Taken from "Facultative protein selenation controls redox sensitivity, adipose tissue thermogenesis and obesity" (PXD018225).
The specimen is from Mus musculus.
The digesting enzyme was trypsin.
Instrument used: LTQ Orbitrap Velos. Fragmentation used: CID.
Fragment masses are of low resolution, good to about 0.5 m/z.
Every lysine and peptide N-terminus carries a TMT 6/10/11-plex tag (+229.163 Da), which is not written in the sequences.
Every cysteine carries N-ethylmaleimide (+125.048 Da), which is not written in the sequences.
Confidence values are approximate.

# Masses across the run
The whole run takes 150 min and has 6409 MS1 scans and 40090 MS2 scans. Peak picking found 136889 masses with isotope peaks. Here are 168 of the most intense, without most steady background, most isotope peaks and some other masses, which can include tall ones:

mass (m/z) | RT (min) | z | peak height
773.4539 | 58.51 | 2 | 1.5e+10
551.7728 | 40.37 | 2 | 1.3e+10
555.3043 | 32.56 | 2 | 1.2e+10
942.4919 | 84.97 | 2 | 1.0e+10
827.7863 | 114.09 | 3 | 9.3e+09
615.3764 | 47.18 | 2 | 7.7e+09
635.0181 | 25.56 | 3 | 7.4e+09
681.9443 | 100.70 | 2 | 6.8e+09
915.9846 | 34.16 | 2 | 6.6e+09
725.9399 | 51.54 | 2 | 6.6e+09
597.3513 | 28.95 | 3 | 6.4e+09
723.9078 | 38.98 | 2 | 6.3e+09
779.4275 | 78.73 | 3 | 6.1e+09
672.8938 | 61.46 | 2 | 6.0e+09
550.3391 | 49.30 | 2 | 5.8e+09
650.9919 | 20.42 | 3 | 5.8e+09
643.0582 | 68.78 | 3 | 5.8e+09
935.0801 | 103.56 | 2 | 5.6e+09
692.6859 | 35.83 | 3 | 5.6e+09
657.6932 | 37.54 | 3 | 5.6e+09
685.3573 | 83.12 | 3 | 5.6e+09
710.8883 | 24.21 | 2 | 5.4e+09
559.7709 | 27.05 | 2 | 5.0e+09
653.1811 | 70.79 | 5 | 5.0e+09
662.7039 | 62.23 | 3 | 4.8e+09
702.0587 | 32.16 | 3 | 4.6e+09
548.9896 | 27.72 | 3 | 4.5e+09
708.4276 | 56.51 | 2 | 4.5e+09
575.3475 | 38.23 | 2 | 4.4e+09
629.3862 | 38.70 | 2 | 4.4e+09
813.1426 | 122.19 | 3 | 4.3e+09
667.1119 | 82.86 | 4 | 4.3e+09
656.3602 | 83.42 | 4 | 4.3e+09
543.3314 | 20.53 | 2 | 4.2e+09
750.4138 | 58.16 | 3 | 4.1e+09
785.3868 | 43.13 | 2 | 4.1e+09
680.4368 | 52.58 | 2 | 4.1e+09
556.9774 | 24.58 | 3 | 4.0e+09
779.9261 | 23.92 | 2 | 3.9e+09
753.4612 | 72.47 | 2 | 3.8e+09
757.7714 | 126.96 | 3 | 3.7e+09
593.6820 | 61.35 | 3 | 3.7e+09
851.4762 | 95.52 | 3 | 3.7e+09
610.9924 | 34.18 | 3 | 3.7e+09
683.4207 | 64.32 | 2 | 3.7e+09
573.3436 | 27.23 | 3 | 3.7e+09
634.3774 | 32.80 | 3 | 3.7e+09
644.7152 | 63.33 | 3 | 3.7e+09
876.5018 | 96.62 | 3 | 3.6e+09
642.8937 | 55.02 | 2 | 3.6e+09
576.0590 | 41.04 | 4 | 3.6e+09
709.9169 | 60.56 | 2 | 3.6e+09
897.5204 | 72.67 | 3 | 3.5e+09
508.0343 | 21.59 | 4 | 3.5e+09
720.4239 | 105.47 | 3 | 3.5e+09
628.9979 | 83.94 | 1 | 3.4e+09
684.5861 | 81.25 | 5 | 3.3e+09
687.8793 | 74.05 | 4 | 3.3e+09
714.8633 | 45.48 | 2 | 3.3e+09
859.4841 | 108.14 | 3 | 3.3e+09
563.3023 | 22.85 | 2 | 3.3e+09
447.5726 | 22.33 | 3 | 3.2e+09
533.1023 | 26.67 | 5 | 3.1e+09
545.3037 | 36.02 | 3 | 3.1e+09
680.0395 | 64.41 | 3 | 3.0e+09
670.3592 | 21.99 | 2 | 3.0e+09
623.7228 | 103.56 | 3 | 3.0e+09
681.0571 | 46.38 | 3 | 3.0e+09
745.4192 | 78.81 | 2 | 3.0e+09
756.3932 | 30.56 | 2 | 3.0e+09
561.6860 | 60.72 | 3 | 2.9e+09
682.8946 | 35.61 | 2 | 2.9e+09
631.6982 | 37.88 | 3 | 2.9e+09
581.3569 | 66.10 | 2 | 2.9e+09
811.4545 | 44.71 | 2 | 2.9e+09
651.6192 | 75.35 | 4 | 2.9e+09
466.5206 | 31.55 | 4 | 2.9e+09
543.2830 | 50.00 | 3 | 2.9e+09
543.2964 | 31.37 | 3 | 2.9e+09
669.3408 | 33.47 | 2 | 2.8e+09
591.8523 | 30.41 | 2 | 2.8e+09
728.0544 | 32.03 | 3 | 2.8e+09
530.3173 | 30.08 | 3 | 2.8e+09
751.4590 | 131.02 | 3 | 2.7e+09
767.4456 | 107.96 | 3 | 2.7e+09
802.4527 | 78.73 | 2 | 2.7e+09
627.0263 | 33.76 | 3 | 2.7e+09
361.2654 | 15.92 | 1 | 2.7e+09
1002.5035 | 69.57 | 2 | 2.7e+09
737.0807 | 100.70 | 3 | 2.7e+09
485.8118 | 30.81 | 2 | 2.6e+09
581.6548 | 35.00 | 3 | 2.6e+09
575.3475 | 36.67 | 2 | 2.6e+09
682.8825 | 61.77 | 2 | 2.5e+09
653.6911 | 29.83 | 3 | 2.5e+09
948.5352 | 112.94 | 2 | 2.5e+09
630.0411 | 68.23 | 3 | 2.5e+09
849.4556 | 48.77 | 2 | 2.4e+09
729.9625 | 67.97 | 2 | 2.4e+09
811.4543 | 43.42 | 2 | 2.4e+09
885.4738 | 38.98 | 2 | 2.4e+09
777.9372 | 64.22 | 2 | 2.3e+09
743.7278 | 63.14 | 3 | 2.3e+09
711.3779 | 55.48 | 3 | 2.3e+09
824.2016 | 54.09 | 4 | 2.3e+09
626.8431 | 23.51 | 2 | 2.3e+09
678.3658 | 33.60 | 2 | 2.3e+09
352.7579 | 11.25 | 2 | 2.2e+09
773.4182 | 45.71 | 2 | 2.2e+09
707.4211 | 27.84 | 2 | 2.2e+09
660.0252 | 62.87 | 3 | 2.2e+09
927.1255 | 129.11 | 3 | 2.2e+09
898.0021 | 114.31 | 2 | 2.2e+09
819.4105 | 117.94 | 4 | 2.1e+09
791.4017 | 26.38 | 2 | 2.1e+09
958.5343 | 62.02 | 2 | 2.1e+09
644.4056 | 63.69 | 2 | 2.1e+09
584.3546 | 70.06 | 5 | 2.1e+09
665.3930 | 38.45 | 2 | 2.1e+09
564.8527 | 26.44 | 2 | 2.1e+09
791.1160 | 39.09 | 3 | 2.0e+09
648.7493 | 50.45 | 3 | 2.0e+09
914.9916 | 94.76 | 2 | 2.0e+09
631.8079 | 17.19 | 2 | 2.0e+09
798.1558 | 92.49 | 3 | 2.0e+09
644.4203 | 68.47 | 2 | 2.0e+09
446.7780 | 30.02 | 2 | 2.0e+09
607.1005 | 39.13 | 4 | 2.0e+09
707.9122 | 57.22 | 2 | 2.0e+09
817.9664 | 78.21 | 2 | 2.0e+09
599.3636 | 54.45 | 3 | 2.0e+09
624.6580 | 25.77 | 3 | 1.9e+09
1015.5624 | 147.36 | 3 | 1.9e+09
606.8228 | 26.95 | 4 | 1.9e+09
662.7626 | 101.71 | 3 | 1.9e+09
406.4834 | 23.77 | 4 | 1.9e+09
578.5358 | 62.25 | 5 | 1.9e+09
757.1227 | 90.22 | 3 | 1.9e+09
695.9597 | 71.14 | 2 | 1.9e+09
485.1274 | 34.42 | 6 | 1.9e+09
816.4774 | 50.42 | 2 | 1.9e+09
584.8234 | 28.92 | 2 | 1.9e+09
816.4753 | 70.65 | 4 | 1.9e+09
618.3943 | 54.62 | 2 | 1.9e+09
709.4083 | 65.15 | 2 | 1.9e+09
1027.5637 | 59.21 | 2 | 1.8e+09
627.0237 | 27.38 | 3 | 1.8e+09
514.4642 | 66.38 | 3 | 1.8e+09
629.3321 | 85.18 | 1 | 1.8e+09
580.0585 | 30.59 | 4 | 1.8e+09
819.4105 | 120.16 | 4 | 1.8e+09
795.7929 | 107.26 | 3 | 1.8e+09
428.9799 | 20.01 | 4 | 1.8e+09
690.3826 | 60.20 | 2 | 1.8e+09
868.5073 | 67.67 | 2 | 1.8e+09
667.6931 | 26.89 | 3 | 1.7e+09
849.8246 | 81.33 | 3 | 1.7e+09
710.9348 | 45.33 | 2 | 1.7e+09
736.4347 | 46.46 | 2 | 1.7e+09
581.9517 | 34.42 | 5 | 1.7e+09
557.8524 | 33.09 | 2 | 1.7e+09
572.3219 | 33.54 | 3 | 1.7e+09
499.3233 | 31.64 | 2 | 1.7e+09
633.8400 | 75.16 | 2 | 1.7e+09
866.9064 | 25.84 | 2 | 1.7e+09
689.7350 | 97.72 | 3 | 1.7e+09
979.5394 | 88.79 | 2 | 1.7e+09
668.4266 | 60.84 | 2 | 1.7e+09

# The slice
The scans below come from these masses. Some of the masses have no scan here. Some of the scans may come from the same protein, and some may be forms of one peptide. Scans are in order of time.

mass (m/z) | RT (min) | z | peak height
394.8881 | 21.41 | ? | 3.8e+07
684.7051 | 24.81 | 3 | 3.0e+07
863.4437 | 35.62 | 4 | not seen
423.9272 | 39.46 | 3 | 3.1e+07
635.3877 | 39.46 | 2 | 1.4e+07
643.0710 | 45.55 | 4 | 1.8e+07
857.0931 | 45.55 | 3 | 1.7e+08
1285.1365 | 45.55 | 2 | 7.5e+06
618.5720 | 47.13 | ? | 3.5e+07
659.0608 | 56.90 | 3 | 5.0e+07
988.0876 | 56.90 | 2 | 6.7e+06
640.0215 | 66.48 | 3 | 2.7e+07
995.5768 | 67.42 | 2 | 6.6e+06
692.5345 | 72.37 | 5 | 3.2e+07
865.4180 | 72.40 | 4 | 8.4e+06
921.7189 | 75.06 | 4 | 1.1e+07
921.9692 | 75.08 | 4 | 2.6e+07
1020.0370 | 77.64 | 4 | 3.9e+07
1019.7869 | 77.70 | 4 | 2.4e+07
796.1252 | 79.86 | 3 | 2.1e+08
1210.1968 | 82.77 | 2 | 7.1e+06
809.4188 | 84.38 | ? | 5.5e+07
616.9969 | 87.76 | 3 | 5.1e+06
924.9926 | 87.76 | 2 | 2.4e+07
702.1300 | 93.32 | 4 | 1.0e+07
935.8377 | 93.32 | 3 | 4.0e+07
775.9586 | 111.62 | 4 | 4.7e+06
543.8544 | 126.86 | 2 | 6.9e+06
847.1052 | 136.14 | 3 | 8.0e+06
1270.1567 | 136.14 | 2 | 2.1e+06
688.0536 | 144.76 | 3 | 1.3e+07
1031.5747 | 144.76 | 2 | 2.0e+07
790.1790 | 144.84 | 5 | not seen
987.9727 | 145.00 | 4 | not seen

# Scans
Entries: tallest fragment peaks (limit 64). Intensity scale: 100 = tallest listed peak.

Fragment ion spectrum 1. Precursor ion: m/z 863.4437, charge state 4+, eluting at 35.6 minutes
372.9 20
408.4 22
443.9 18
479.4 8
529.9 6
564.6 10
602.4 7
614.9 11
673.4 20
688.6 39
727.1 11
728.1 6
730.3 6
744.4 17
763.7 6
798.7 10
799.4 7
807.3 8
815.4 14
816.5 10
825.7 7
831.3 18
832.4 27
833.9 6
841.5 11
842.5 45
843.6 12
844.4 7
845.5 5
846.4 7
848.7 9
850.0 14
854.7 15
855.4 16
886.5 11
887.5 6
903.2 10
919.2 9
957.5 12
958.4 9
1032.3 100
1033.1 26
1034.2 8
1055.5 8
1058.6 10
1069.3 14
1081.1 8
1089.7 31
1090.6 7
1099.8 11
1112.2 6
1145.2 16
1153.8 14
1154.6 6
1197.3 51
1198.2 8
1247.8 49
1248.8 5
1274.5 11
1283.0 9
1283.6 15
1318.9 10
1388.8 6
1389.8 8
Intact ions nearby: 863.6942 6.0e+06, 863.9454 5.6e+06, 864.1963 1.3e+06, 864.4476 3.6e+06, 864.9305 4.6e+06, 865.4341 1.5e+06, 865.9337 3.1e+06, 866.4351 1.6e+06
Fragment ions:
372.9  b(6)++
408.4  b(7)++
443.9  b(8)++
602.4  b(4)
614.9  y(11)++
673.4  b(5)
688.6  y(18)+++
744.4  b(6)
815.4  b(7)
832.4  y(22)+++
855.4  y(15)++
886.5  b(8)
887.5  b(8) isotope
903.2  y(25)+++
919.2  y(16)++
957.5  b(9)
958.4  b(9) isotope
1032.3  y(18)++
1058.6  b(10)
1089.7  y(19)++
1112.2  b(20)++
1153.8  y(20)++
1197.3  y(21)++
1247.8  y(22)++
1283.0  y(23)++
1318.9  y(24)++
1388.8  b(13)
1389.8  y(26)++
Candidate peptides:
#1 VTTAAAAAATSQDPEQHLTELREPASGTNQR: confident, 99%
Protein: COP9 signalosome complex subunit 7a (Cops7a, Q9CZ04)

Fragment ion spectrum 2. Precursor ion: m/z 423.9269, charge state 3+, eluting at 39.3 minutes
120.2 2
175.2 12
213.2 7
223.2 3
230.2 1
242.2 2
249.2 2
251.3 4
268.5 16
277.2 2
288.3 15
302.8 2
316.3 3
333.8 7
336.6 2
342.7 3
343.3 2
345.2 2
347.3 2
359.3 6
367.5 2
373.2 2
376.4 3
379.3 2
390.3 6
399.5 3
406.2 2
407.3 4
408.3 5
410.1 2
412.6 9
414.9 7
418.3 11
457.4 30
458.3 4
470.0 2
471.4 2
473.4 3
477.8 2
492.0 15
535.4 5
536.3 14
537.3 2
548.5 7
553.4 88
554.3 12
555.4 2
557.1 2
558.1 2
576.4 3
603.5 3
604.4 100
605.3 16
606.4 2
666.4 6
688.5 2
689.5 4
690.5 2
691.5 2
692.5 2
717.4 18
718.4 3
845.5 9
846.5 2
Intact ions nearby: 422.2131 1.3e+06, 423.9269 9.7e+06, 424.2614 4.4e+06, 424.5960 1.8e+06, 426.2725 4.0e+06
Fragment ions:
175.2  y(1)
277.2  y(4)++
288.3  y(2)
333.8  y(5)++
343.3  b(1)
359.3  b(4)++
418.3  precursor-H2O+++
457.4  b(2)
458.3  b(2) isotope
492.0  b(6)++
536.3  y(4)-NH3
537.3  y(4)-NH3 isotope
548.5  b(7)++
553.4  y(4)
554.3  y(4) isotope
576.4  a(3)
604.4  b(3)
605.3  b(3) isotope
666.4  y(5)
717.4  b(4)
718.4  b(4) isotope
845.5  b(5)
846.5  b(5) isotope
Candidate peptides:
#1 LNFLQHIR: fairly confident, 95%
Protein: Vacuolar protein sorting 13D (Vps13d, B1ART2)

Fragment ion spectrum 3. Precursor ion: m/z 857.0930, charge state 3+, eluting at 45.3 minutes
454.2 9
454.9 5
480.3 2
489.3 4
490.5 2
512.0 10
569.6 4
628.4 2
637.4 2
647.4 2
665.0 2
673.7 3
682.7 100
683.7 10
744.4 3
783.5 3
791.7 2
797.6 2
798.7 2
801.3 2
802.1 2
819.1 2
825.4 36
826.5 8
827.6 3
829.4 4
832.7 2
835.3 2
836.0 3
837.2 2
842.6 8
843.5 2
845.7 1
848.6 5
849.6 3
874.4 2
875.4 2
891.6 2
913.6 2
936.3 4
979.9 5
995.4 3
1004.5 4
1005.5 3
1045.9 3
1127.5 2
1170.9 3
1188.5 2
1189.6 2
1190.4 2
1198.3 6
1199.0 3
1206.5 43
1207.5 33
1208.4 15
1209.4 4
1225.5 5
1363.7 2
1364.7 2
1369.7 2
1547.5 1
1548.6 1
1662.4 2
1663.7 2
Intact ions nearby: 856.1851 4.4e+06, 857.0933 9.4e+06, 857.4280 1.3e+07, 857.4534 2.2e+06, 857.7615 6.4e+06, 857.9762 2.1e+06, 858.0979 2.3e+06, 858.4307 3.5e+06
Fragment ions:
454.2  y(5)++
512.0  y(6)++
569.6  y(7)++
682.7  y(9)++
744.4  b(4)
783.5  y(11)++
913.6  y(13)++
1004.5  b(6)
1005.5  b(6) isotope
1045.9  y(15)++
1198.3  b(16)++
1206.5  b(8)
1207.5  b(8) isotope
1363.7  y(9)
1364.7  y(9) isotope
Candidate peptides:
#1 SYTYMESDPEDDVYLKR: confident, 99%
Protein: Large ribosomal subunit protein uL1m (Mrpl1, Q99N96)

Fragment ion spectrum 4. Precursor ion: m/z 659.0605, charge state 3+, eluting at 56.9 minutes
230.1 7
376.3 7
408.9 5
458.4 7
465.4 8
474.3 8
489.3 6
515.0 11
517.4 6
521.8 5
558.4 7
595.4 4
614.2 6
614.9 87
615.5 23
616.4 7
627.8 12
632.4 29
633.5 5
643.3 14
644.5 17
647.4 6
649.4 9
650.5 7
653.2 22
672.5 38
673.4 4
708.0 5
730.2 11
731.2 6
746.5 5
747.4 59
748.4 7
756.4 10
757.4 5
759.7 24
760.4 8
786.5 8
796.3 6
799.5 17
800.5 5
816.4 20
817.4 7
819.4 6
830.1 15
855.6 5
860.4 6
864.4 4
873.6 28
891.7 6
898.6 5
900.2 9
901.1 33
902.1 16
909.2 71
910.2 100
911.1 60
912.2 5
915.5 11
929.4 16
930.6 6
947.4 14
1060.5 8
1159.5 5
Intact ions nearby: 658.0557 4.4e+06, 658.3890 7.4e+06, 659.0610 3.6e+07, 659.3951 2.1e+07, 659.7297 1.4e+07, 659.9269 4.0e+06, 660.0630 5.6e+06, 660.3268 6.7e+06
Fragment ions:
376.3  a(2)
408.9  y(5)++
458.4  y(6)++
465.4  b(7)-H2O++
474.3  b(7)++
489.3  a(3)
515.0  y(7)++
517.4  b(3)
521.8  b(8)-H2O++
558.4  y(8)++
614.9  y(9)++
632.4  b(4)
633.5  b(4) isotope
653.2  precursor-H2O+++
672.5  y(10)++
730.2  y(11)++
747.4  b(5)
748.4  b(5) isotope
786.5  y(12)++
799.5  y(5)-NH3
800.5  y(5)-NH3 isotope
816.4  y(5)
817.4  y(5) isotope
830.1  y(13)++
860.4  b(6)
898.6  y(6)-NH3
901.1  b(13)++
915.5  y(6)
929.4  b(7)-H2O
930.6  b(7)-H2O isotope
947.4  b(7)
1060.5  b(8)
1159.5  b(9)
Candidate peptides:
#1 SSLDDLSIVGQVKR: confident, 99%
Protein: Monoacylglycerol lipase ABHD6 (Abhd6, Q8R2Y0)

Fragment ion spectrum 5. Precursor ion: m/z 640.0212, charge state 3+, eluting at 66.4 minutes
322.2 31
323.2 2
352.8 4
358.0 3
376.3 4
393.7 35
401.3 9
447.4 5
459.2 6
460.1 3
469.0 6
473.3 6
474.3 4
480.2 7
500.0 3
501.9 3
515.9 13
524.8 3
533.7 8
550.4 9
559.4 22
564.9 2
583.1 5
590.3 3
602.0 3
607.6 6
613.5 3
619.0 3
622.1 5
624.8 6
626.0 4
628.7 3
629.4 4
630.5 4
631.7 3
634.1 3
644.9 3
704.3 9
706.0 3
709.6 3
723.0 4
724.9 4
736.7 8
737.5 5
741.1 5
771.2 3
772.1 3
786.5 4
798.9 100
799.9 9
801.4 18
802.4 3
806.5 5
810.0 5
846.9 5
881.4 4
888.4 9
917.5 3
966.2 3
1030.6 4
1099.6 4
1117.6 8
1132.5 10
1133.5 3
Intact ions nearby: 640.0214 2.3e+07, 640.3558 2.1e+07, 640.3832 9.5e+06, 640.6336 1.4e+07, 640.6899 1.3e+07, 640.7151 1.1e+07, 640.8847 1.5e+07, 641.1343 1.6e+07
Fragment ions:
322.2  y(2)
393.7  b(5)++
401.3  y(7)++
515.9  b(7)++
550.4  b(8)-H2O++
559.4  b(8)++
704.3  y(6)
786.5  b(5)
798.9  b(13)++
801.4  y(7)
802.4  y(7) isotope
888.4  y(8)
917.5  b(6)
1030.6  b(7)
1099.6  b(8)-H2O
1117.6  b(8)
1132.5  y(10)
1133.5  y(10) isotope
Candidate peptides:
#1 RLTADMISPPLGDFR: confident, 99%
Protein: CDC42 effector protein 1 (Cdc42ep1, A0A0R4J0S1)

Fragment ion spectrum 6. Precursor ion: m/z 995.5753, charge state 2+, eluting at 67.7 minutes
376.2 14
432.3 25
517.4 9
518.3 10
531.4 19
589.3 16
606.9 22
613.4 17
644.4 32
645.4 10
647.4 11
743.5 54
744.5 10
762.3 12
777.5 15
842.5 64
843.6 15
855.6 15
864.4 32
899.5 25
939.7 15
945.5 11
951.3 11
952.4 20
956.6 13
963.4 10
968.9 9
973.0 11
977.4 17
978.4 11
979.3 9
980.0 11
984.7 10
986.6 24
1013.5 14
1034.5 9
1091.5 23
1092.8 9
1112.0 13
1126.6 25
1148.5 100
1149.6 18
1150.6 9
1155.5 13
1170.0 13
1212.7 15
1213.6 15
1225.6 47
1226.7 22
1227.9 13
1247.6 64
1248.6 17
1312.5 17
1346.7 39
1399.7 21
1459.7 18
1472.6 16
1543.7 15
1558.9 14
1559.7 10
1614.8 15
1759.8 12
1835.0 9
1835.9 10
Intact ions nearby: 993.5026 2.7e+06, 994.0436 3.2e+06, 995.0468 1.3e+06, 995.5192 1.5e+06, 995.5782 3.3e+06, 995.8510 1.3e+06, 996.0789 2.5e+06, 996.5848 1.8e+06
Fragment ions:
376.2  y(1)
432.3  b(2)
518.3  y(3)
531.4  b(3)
589.3  y(4)
644.4  b(4)
645.4  b(4) isotope
743.5  b(5)
744.5  b(5) isotope
777.5  y(6)
842.5  b(6)
843.6  b(6) isotope
864.4  y(7)
899.5  b(7)
956.6  b(8)
977.4  y(8)
978.4  y(8) isotope
986.6  precursor-H2O++
1013.5  b(9)
1034.5  y(9)
1091.5  y(10)
1126.6  b(10)
1148.5  y(11)
1149.6  y(11) isotope
1247.6  y(12)
1248.6  y(12) isotope
1346.7  y(13)
1459.7  y(14)
1472.6  b(14)
1543.7  b(15)
1558.9  y(15)
1614.8  b(16)
Candidate peptides:
#1 SDVIVVGGGISGMAAAK: confident, 99%
Protein: Amine oxidase [flavin-containing] B (Maob, Q8BW75)

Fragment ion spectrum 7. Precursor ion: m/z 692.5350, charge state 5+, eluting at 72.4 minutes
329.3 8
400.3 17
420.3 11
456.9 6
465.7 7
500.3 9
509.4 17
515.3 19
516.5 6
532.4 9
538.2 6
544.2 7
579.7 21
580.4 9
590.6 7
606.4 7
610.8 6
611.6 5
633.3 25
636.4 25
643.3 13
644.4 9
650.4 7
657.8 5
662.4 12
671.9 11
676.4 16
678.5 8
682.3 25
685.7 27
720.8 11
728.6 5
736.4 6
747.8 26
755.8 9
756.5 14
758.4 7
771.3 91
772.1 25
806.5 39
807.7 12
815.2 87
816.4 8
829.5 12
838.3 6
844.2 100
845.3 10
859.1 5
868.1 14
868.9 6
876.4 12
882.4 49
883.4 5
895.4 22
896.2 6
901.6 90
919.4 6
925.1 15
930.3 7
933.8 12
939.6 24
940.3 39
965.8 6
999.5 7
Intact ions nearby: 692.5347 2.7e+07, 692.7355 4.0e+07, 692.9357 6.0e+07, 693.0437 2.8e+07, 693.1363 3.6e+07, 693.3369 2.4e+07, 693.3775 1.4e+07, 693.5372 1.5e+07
Fragment ions:
329.3  b(1)
400.3  b(2)
515.3  b(3)
516.5  b(3) isotope
643.3  b(4)
758.4  b(5)
771.3  y(19)+++
806.5  b(20)+++ or y(13)++
844.2  y(21)+++
868.1  b(14)++
882.4  y(22)+++
930.3  b(7)
939.6  y(24)+++
999.5  b(8)-H2O
Candidate peptides:
#1 VADQDGDSMATREELTAFLHPEEFPHMR: confident, 99%
Protein: Reticulocalbin-3 (Rcn3, Q8BH97)

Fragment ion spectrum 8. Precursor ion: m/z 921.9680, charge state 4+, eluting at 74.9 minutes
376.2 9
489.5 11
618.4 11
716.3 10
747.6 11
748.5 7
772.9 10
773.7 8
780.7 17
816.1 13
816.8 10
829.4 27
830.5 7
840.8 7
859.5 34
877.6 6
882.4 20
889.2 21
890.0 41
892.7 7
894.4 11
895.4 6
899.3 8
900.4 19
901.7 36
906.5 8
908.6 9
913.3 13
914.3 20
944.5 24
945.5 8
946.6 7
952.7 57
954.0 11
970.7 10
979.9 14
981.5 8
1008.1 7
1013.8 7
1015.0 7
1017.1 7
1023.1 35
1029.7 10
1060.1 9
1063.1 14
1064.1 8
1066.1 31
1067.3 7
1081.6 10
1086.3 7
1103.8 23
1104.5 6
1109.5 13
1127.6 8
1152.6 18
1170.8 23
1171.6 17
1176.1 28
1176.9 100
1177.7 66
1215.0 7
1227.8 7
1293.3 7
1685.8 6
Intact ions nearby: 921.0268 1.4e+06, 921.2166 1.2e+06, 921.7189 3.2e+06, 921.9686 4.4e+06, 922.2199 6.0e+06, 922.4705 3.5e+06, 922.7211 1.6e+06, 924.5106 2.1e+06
Fragment ions:
376.2  y(1)
489.5  y(2)
618.4  y(3)
716.3  b(10)++
747.6  y(4)
748.5  y(4) isotope
780.7  b(11)++
816.1  b(17)+++
829.4  b(7)
830.5  b(7) isotope
859.5  b(18)+++
877.6  y(5)-NH3
894.4  y(5)
895.4  y(5) isotope
901.7  b(19)+++
914.3  y(17)+++
944.5  b(8)
945.5  b(8) isotope
952.7  y(18)+++
979.9  b(21)+++
981.5  y(6)
1023.1  b(22)+++
1063.1  y(14)++
1066.1  b(23)+++
1081.6  y(22)+++
1103.8  b(24)+++
1109.5  y(7)
1127.6  y(15)++
Candidate peptides:
#1 GGVLSADDKEEMCRIEEEQSFEELK isolated at M+1: fairly confident, 85%
Protein: Vacuolar protein sorting 13D (Vps13d, B1ART2)

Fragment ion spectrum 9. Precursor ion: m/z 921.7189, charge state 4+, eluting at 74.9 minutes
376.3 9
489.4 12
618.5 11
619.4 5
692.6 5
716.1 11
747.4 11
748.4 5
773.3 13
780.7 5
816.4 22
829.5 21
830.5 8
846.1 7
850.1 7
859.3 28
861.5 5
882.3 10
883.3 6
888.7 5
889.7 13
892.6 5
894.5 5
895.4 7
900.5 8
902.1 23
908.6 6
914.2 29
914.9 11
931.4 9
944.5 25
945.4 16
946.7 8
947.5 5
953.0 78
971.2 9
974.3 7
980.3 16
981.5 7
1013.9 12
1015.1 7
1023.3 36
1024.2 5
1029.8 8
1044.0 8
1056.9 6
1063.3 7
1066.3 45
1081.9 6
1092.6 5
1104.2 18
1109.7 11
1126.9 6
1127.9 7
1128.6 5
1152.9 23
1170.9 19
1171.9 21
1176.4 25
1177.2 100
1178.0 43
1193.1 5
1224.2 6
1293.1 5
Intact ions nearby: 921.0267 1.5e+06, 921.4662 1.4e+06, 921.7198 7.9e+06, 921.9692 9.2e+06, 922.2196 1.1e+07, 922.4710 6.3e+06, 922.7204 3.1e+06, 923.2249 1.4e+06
Fragment ions:
376.3  y(1)
489.4  y(2)
618.5  y(3)
619.4  y(3) isotope
716.1  b(10)++
747.4  y(4)
748.4  y(4) isotope
773.3  b(16)+++
816.4  b(17)+++
829.5  b(7)
830.5  b(7) isotope
846.1  b(12)++
859.3  b(18)+++
894.5  y(5)
902.1  b(19)+++
914.2  y(17)+++
944.5  b(8)
945.4  b(8) isotope
1063.3  y(14)++
1066.3  b(23)+++
1092.6  y(7)-NH3
1109.7  y(7)
Candidate peptides:
#1 GGVLSADDKEEMCRIEEEQSFEELK: confident, 99%
Protein: Vacuolar protein sorting 13D (Vps13d, B1ART2)

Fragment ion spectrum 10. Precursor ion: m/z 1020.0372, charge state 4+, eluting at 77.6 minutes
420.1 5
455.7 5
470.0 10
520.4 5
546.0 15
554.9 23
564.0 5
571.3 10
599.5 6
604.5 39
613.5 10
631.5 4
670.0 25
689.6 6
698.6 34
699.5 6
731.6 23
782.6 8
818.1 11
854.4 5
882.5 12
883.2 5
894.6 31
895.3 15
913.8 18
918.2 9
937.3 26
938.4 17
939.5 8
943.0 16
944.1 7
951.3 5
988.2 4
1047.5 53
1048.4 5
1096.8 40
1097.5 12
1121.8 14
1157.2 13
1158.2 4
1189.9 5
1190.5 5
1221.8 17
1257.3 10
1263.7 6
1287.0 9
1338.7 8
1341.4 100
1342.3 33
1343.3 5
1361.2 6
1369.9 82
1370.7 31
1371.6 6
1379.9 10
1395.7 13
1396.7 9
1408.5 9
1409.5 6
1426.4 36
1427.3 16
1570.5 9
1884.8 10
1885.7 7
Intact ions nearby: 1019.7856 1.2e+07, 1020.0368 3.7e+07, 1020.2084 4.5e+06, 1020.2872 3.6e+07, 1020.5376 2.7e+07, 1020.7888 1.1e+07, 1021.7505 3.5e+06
Fragment ions:
470.0  b(7)++
520.4  b(8)++
564.0  b(9)++
571.3  b(3)
613.5  b(10)++
631.5  y(11)++
670.0  b(11)++
698.6  b(12)++
731.6  b(18)+++
782.6  b(14)++ or b(5)
818.1  b(15)++
882.5  b(16)++
894.6  y(24)+++ or y(17)++
913.8  y(25)+++
918.2  b(17)++
937.3  y(8)
943.0  y(18)++
951.3  y(26)+++
1047.5  b(28)+++
1096.8  b(18)++
1121.8  y(19)++
1157.2  y(20)++
1190.5  b(32)+++
1221.8  y(21)++
1257.3  y(22)++
1287.0  b(22)++
1338.7  b(11)
1341.4  y(24)++
1369.9  y(25)++
1379.9  b(24)++
1395.7  b(12)
1396.7  b(12) isotope
1408.5  b(25)++
1426.4  y(26)++
1570.5  b(28)++
1884.8  y(18)
1885.7  y(18) isotope
Candidate peptides:
#1 GHFPNGVTSVLGPAAEAKPSPVGEGPQVPSNMAFDR isolated at M+1: confident, 99%
Protein: CDC42 effector protein 1 (Cdc42ep1, A0A0R4J0S1)

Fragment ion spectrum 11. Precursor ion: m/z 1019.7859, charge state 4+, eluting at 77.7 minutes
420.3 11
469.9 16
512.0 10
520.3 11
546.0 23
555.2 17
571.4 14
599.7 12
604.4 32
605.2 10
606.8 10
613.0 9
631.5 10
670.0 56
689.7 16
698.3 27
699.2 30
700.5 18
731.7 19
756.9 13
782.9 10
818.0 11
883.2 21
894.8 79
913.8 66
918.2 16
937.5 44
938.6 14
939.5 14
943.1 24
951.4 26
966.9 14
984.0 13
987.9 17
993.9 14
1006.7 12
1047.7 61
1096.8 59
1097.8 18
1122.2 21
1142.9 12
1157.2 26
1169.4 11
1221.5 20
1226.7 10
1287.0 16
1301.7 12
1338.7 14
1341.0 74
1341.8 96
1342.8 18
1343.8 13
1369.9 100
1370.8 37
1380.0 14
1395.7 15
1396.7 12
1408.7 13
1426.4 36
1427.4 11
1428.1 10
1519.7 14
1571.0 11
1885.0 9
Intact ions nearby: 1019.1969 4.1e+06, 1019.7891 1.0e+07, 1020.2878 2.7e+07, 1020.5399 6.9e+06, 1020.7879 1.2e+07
Fragment ions:
420.3  b(6)++ or y(3)-NH3
469.9  b(7)++
520.3  b(8)++
571.4  b(3)
631.5  y(11)++
670.0  b(11)++
698.3  b(12)++
731.7  b(18)+++
818.0  b(15)++
894.8  y(24)+++ or y(17)++
913.8  y(25)+++
918.2  b(17)++
937.5  y(8)
939.5  b(25)+++
943.1  y(18)++
951.4  y(26)+++
1047.7  b(28)+++
1096.8  b(18)++
1157.2  y(20)++
1169.4  y(33)+++
1221.5  y(21)++
1287.0  b(22)++
1301.7  b(35)+++ or y(12)-NH3
1338.7  b(11)
1341.0  y(24)++
1369.9  y(25)++
1380.0  b(24)++
1395.7  b(12)
1396.7  b(12) isotope
1408.7  b(25)++
1426.4  y(26)++
1519.7  y(28)++
1885.0  y(18)
Candidate peptides:
#1 GHFPNGVTSVLGPAAEAKPSPVGEGPQVPSNMAFDR: confident, 99%
Protein: CDC42 effector protein 1 (Cdc42ep1, A0A0R4J0S1)

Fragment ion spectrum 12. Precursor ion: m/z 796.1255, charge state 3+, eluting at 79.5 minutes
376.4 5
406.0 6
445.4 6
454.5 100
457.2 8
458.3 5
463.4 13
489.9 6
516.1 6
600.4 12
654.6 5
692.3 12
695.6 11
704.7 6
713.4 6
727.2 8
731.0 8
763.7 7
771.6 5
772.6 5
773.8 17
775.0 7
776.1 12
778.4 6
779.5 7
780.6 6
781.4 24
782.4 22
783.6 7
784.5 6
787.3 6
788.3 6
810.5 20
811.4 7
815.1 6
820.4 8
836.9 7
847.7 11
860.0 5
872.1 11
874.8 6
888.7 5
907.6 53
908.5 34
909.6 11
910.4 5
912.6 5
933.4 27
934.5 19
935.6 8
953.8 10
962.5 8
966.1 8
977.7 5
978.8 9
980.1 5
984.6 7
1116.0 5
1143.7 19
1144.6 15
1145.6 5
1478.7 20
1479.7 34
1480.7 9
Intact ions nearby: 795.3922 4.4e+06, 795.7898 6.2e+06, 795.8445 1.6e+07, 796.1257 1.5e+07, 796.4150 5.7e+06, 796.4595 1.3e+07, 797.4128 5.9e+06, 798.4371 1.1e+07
Fragment ions: -
Candidate peptides: unidentified

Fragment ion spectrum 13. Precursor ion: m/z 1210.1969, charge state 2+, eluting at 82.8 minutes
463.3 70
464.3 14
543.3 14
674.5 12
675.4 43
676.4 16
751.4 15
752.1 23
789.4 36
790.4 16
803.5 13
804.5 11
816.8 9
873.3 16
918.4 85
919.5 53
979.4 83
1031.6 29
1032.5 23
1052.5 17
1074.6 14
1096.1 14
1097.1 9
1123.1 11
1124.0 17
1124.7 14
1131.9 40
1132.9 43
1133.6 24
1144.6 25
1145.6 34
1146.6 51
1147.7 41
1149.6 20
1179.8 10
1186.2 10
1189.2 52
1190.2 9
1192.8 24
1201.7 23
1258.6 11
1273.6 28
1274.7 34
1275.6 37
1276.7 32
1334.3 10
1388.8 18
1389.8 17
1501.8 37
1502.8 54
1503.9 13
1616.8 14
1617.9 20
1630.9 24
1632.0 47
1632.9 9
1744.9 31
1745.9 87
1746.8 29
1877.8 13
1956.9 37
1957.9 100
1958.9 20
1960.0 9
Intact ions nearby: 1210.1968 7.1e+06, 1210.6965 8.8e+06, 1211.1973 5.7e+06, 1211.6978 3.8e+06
Fragment ions:
463.3  y(2)
464.3  y(2) isotope
543.3  b(3)
674.5  b(4)
675.4  y(4)
676.4  y(4) isotope
751.4  y(9)++
789.4  y(5)
790.4  y(5) isotope
803.5  b(5)
918.4  b(6)
919.5  b(6) isotope
1031.6  b(7)
1032.5  b(7) isotope
1052.5  y(14)++
1144.6  b(8)
1146.6  y(6)
1147.7  y(6) isotope
1258.6  y(7)-NH3
1273.6  b(9)
1275.6  y(7)
1276.7  y(7) isotope
1388.8  y(8)
1389.8  y(8) isotope
1501.8  y(9)
1616.8  y(10)
1630.9  b(10)
1744.9  b(11)
1745.9  y(11)
1746.8  y(11) isotope
1956.9  b(13)
Candidate peptides:
#1 SLLMEDLLEKNPDSK: confident, 99%
Protein: Vacuolar protein sorting 13D (Vps13d, B1ART2)

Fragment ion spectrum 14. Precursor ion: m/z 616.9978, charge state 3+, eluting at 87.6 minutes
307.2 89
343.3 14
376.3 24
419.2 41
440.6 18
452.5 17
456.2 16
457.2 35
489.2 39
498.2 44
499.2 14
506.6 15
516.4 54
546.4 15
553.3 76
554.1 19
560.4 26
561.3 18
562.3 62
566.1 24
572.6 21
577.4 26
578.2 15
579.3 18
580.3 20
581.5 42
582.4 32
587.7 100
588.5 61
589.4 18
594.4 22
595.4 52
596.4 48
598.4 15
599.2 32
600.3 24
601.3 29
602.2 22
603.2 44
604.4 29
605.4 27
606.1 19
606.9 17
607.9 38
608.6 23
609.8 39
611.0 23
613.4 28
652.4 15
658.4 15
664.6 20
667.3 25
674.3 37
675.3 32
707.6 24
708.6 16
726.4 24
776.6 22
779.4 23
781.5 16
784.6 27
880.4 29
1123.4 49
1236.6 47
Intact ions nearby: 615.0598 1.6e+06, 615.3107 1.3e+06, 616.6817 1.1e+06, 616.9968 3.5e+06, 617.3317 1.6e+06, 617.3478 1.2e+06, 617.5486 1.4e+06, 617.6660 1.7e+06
Fragment ions:
307.2  y(5)++
343.3  b(1)
419.2  y(3)
489.2  b(7)-H2O++
498.2  b(7)++ or y(4)-H2O
516.4  y(4)
553.3  b(8)-H2O++
562.3  b(8)++
577.4  b(3)
609.8  b(9)-H2O++
613.4  y(5)
658.4  b(10)-H2O++
667.3  b(10)++
726.4  y(6)
779.4  b(5)
880.4  b(6)
1123.4  b(8)
1236.6  b(9)
Candidate peptides:
#1 ISFSDTDQLPPPFR: confident, 99%
Protein: Vacuolar protein sorting 13D (Vps13d, B1ART2)

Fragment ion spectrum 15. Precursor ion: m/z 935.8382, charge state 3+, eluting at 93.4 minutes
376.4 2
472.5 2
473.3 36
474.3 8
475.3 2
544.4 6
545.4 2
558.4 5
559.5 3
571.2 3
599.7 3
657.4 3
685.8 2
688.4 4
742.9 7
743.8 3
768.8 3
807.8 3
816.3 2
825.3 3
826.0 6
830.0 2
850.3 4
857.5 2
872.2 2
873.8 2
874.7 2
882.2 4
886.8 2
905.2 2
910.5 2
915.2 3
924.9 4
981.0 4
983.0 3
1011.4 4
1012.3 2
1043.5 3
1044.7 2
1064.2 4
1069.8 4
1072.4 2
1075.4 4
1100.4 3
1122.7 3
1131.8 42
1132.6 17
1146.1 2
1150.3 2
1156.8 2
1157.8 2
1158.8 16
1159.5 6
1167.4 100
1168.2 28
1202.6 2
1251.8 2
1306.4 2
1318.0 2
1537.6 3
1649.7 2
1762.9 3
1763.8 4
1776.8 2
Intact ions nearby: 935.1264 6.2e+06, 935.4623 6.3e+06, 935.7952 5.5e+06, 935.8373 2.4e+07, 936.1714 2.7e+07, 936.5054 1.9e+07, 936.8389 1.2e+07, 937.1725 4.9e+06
Fragment ions:
376.4  y(1)
473.3  y(2)
474.3  y(2) isotope
544.4  y(3)
545.4  y(3) isotope
558.4  b(3)
657.4  y(4)
825.3  b(12)++
882.2  b(13)++
1043.5  y(8)
1122.7  b(18)-H2O++
1131.8  b(18)++
1156.8  y(9)
1167.4  b(19)++
1649.7  b(12)
1762.9  b(13)
1763.8  b(13) isotope
Candidate peptides:
#1 QSLPNMQDTYELLGNSQLAPK: fairly confident, 90%
Protein: Thyrotropin receptor (Tshr, P47750)

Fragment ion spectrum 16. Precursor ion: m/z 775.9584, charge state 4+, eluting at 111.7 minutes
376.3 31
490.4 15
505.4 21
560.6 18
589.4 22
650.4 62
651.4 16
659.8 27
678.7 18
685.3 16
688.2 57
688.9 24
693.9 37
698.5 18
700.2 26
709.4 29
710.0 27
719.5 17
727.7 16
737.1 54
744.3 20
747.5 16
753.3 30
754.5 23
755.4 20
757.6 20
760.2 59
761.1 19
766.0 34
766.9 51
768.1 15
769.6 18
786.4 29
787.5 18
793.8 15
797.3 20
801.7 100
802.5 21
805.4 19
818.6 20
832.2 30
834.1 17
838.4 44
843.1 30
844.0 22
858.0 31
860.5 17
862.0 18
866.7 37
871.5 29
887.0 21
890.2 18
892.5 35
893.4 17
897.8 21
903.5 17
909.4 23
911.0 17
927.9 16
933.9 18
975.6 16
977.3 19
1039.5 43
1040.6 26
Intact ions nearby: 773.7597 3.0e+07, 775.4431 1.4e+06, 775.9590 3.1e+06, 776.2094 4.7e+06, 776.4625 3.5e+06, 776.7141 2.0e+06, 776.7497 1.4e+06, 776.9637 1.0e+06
Fragment ions:
376.3  y(1)
490.4  y(2)
589.4  y(3)
693.9  y(10)++
766.0  b(10)++
769.6  b(3)-H2O
801.7  b(11)++
805.4  y(5)
838.4  b(19)+++
858.0  b(12)++
892.5  y(6)
893.4  y(6) isotope
1039.5  y(7)
1040.6  y(7) isotope
Candidate peptides:
#1 KTVEPFASVIALPHLFSSEVNK: confident, 99%
Protein: Large ribosomal subunit protein uL1m (Mrpl1, Q99N96)

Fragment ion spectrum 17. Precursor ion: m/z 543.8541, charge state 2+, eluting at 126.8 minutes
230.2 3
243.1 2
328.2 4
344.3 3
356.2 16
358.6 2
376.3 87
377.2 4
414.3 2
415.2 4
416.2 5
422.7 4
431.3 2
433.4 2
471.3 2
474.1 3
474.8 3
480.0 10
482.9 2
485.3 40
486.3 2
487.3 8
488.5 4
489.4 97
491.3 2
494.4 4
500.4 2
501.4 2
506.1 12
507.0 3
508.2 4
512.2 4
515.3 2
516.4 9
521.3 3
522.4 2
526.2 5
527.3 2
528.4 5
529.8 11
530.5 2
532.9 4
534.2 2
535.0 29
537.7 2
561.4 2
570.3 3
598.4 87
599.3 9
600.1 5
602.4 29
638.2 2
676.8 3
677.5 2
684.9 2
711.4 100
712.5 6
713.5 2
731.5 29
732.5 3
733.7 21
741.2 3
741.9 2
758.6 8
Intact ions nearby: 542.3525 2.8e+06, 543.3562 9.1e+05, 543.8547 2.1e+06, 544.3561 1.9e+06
Fragment ions: -
Candidate peptides: no confident match

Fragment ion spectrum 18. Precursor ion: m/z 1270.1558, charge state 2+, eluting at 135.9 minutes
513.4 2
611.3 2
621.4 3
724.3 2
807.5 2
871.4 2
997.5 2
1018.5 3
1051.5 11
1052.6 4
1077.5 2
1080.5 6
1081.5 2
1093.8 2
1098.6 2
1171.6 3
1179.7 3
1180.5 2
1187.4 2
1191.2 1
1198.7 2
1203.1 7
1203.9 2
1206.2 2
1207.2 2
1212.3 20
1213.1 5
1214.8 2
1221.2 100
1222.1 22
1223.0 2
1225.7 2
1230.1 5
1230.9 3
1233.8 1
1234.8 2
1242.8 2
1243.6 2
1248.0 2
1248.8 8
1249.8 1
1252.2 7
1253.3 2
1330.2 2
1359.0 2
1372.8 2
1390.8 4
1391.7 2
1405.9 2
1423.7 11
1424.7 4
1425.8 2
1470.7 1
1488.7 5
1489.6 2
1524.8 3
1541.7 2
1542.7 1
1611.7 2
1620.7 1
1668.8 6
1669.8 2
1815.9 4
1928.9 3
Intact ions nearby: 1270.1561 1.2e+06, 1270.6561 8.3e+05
Fragment ions:
513.4  b(3)-H3PO4
611.3  b(3)
621.4  y(4)
724.3  b(4)
871.4  b(5)
997.5  b(7)-H2O
1018.5  b(8)-H3PO4
1051.5  y(8)
1052.6  y(8) isotope
1179.7  y(9)
1180.5  y(9) isotope
1221.2  precursor-H3PO4++
1390.8  b(11)-H3PO4
1391.7  b(11)-H3PO4 isotope
1423.7  y(11)
1424.7  y(11) isotope
1488.7  b(11)
1489.6  b(11) isotope
1524.8  y(12)
1668.8  y(14)
1669.8  y(14) isotope
1815.9  y(15)
1928.9  y(16)
Candidate peptides:
#1 S[Phospho]VDIFGSTPFQPFSVSASK: confident, 98%
Protein: BMP-2-inducible protein kinase (Bmp2k, Q91Z96)

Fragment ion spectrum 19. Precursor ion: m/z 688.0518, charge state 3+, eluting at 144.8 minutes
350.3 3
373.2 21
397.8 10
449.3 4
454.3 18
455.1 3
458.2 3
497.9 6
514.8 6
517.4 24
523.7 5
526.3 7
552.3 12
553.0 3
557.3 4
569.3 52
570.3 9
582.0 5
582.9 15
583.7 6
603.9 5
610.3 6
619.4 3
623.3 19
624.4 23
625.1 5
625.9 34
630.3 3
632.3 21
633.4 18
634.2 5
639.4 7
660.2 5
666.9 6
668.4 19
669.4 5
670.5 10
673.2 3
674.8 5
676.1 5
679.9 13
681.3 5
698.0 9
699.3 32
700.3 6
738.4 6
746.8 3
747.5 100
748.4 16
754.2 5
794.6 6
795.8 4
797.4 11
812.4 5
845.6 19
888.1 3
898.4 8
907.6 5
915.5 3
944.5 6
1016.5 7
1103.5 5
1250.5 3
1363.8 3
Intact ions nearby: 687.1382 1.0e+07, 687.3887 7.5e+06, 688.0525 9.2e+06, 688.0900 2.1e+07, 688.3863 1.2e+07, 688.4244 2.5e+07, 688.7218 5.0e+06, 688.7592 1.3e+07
Fragment ions:
350.3  y(5)++
373.2  b(5)++
552.3  b(9)++
625.9  b(10)++
630.3  b(4)
699.3  y(5)
700.3  y(5) isotope
794.6  y(6)-H2O
812.4  y(6)
888.1  b(14)++
915.5  b(7)-H2O
1016.5  y(8)
1103.5  b(9)
1363.8  b(11)
Candidate peptides:
#1 FGPVDSTLGFLPWQIR: fairly confident, 90%
Protein: Dehydrodolichyl diphosphate synthase complex subunit Nus1 (Nus1, Q99LJ8)

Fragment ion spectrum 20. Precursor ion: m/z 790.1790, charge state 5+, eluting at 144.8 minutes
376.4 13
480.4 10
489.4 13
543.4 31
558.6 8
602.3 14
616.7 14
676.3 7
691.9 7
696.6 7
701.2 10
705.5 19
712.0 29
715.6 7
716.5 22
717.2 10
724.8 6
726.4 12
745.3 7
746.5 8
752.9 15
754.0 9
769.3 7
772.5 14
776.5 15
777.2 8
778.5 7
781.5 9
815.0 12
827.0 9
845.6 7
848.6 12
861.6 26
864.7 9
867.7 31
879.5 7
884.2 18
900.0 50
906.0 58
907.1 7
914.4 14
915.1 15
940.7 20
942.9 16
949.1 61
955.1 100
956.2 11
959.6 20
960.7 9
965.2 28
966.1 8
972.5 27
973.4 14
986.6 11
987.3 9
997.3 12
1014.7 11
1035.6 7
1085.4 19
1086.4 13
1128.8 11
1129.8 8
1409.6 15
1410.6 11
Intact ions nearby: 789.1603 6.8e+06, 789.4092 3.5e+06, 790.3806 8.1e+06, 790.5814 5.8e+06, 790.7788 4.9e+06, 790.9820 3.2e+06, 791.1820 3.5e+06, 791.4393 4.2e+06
Fragment ions:
543.4  b(6)++
752.9  y(18)+++
815.0  y(20)+++
848.6  y(21)+++
867.7  y(22)+++
900.0  y(23)-H2O+++
906.0  y(23)+++
914.4  y(15)++
955.1  y(24)+++
965.2  y(16)++
972.5  b(5)
973.4  b(5) isotope
1014.7  y(17)++
1085.4  b(6)
1086.4  b(6) isotope
1128.8  y(18)++
Candidate peptides:
#1 AEWCQIFDGTDACVTPVLTFEEALHHQHNR: fairly confident, 90%
Protein: Alpha-methylacyl-CoA racemase (Amacr, O09174)

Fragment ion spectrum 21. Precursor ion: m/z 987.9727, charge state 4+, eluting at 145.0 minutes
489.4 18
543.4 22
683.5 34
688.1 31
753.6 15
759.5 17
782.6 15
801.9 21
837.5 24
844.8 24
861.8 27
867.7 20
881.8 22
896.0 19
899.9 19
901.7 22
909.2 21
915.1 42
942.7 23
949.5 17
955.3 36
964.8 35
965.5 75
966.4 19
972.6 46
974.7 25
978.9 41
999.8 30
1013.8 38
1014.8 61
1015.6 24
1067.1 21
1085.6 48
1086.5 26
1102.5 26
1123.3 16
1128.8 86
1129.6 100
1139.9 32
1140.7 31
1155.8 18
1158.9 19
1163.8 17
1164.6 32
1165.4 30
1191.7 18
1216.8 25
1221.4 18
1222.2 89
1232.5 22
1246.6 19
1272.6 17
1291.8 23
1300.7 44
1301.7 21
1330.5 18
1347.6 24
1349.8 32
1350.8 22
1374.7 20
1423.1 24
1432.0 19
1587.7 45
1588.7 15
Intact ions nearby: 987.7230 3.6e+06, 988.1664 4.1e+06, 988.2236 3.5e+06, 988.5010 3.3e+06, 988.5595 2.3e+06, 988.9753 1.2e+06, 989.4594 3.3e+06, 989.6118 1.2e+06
Fragment ions:
915.1  y(15)++
942.7  y(7)
955.3  y(24)+++
965.5  y(16)++
972.6  b(5)
1013.8  y(8)
1085.6  b(6)
1086.5  b(6) isotope
1155.8  y(19)-H2O++
1158.9  b(17)++
1164.6  y(19)++
1216.8  y(29)+++
1222.2  y(20)++
1232.5  b(7)
1272.6  y(21)++
1347.6  b(8)
Candidate peptides:
#1 AEWCQIFDGTDACVTPVLTFEEALHHQHN[Deamidated]R isolated at M+1: leaning, 65%
#2 AEWCQIFDGTDACVTPVLTFEEALHHQ[Deamidated]HNR isolated at M+1: doubtful, 20%
#3 AEWCQIFDGTDACVTPVLTFEEALHHQHNR isolated at M+2: doubtful, 5%
The extra dalton could be deamidation or an isotope peak.
Protein: Alpha-methylacyl-CoA racemase (Amacr, O09174)

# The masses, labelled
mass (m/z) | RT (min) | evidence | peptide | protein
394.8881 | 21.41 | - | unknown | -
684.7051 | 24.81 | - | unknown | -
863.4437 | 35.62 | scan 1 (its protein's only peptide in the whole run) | VTTAAAAAATSQDPEQHLTELREPASGTNQR | Cops7a (rests on one peptide)
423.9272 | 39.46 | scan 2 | LNFLQHIR | Vps13d
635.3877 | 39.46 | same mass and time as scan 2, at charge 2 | LNFLQHIR | Vps13d
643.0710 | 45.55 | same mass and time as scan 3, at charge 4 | SYTYMESDPEDDVYLKR | Mrpl1
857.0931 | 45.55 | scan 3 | SYTYMESDPEDDVYLKR | Mrpl1
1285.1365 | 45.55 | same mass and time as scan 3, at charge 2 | SYTYMESDPEDDVYLKR | Mrpl1
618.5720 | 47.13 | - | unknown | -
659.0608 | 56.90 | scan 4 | SSLDDLSIVGQVKR | Abhd6
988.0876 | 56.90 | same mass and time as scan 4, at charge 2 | SSLDDLSIVGQVKR | Abhd6
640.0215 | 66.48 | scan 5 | RLTADMISPPLGDFR | Cdc42ep1
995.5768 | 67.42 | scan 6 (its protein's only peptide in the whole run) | SDVIVVGGGISGMAAAK | Maob (rests on one peptide)
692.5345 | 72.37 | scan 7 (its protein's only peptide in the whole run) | VADQDGDSMATREELTAFLHPEEFPHMR | Rcn3 (rests on one peptide)
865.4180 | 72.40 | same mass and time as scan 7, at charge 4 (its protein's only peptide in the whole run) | VADQDGDSMATREELTAFLHPEEFPHMR | Rcn3 (rests on one peptide)
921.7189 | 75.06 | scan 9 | GGVLSADDKEEMCRIEEEQSFEELK | Vps13d
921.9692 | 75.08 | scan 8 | GGVLSADDKEEMCRIEEEQSFEELK isolated at M+1 | Vps13d
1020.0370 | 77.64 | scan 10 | GHFPNGVTSVLGPAAEAKPSPVGEGPQVPSNMAFDR isolated at M+1 | Cdc42ep1
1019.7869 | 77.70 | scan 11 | GHFPNGVTSVLGPAAEAKPSPVGEGPQVPSNMAFDR | Cdc42ep1
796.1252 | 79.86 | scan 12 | unknown | -
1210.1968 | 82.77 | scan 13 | SLLMEDLLEKNPDSK | Vps13d
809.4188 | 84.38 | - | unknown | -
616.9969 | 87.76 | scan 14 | ISFSDTDQLPPPFR | Vps13d
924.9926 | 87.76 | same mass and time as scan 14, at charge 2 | ISFSDTDQLPPPFR | Vps13d
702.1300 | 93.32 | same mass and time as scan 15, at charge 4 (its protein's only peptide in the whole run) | QSLPNMQDTYELLGNSQLAPK | Tshr (rests on one peptide)
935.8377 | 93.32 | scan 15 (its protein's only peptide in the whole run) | QSLPNMQDTYELLGNSQLAPK | Tshr (rests on one peptide)
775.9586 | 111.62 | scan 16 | KTVEPFASVIALPHLFSSEVNK | Mrpl1
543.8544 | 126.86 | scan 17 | unknown | -
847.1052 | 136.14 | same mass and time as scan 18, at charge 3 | S[Phospho]VDIFGSTPFQPFSVSASK | Bmp2k
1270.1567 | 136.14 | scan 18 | S[Phospho]VDIFGSTPFQPFSVSASK | Bmp2k
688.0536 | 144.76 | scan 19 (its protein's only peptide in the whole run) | FGPVDSTLGFLPWQIR | Nus1 (rests on one peptide)
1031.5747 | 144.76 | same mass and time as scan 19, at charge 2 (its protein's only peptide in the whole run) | FGPVDSTLGFLPWQIR | Nus1 (rests on one peptide)
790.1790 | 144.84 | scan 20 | AEWCQIFDGTDACVTPVLTFEEALHHQHNR | Amacr
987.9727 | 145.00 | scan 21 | AEWCQIFDGTDACVTPVLTFEEALHHQHN[Deamidated]R isolated at M+1 (uncertain) | Amacr

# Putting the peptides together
- Scans 2, 8, 9, 13 and 14: 4 peptides of Vacuolar protein sorting 13D (Vps13d, B1ART2). These scans cover residues 363-387, 1671-1685, 2735-2742 and 3506-3519 of its 4390 residues.
- Scans 3 and 16: 2 peptides of Large ribosomal subunit protein uL1m (Mrpl1, Q99N96). These scans cover residues 79-95 and 140-161 of its 336 residues.
- Scans 5, 10 and 11: 2 peptides of CDC42 effector protein 1 (Cdc42ep1, A0A0R4J0S1). These scans cover residues 32-46 and 293-328 of its 409 residues.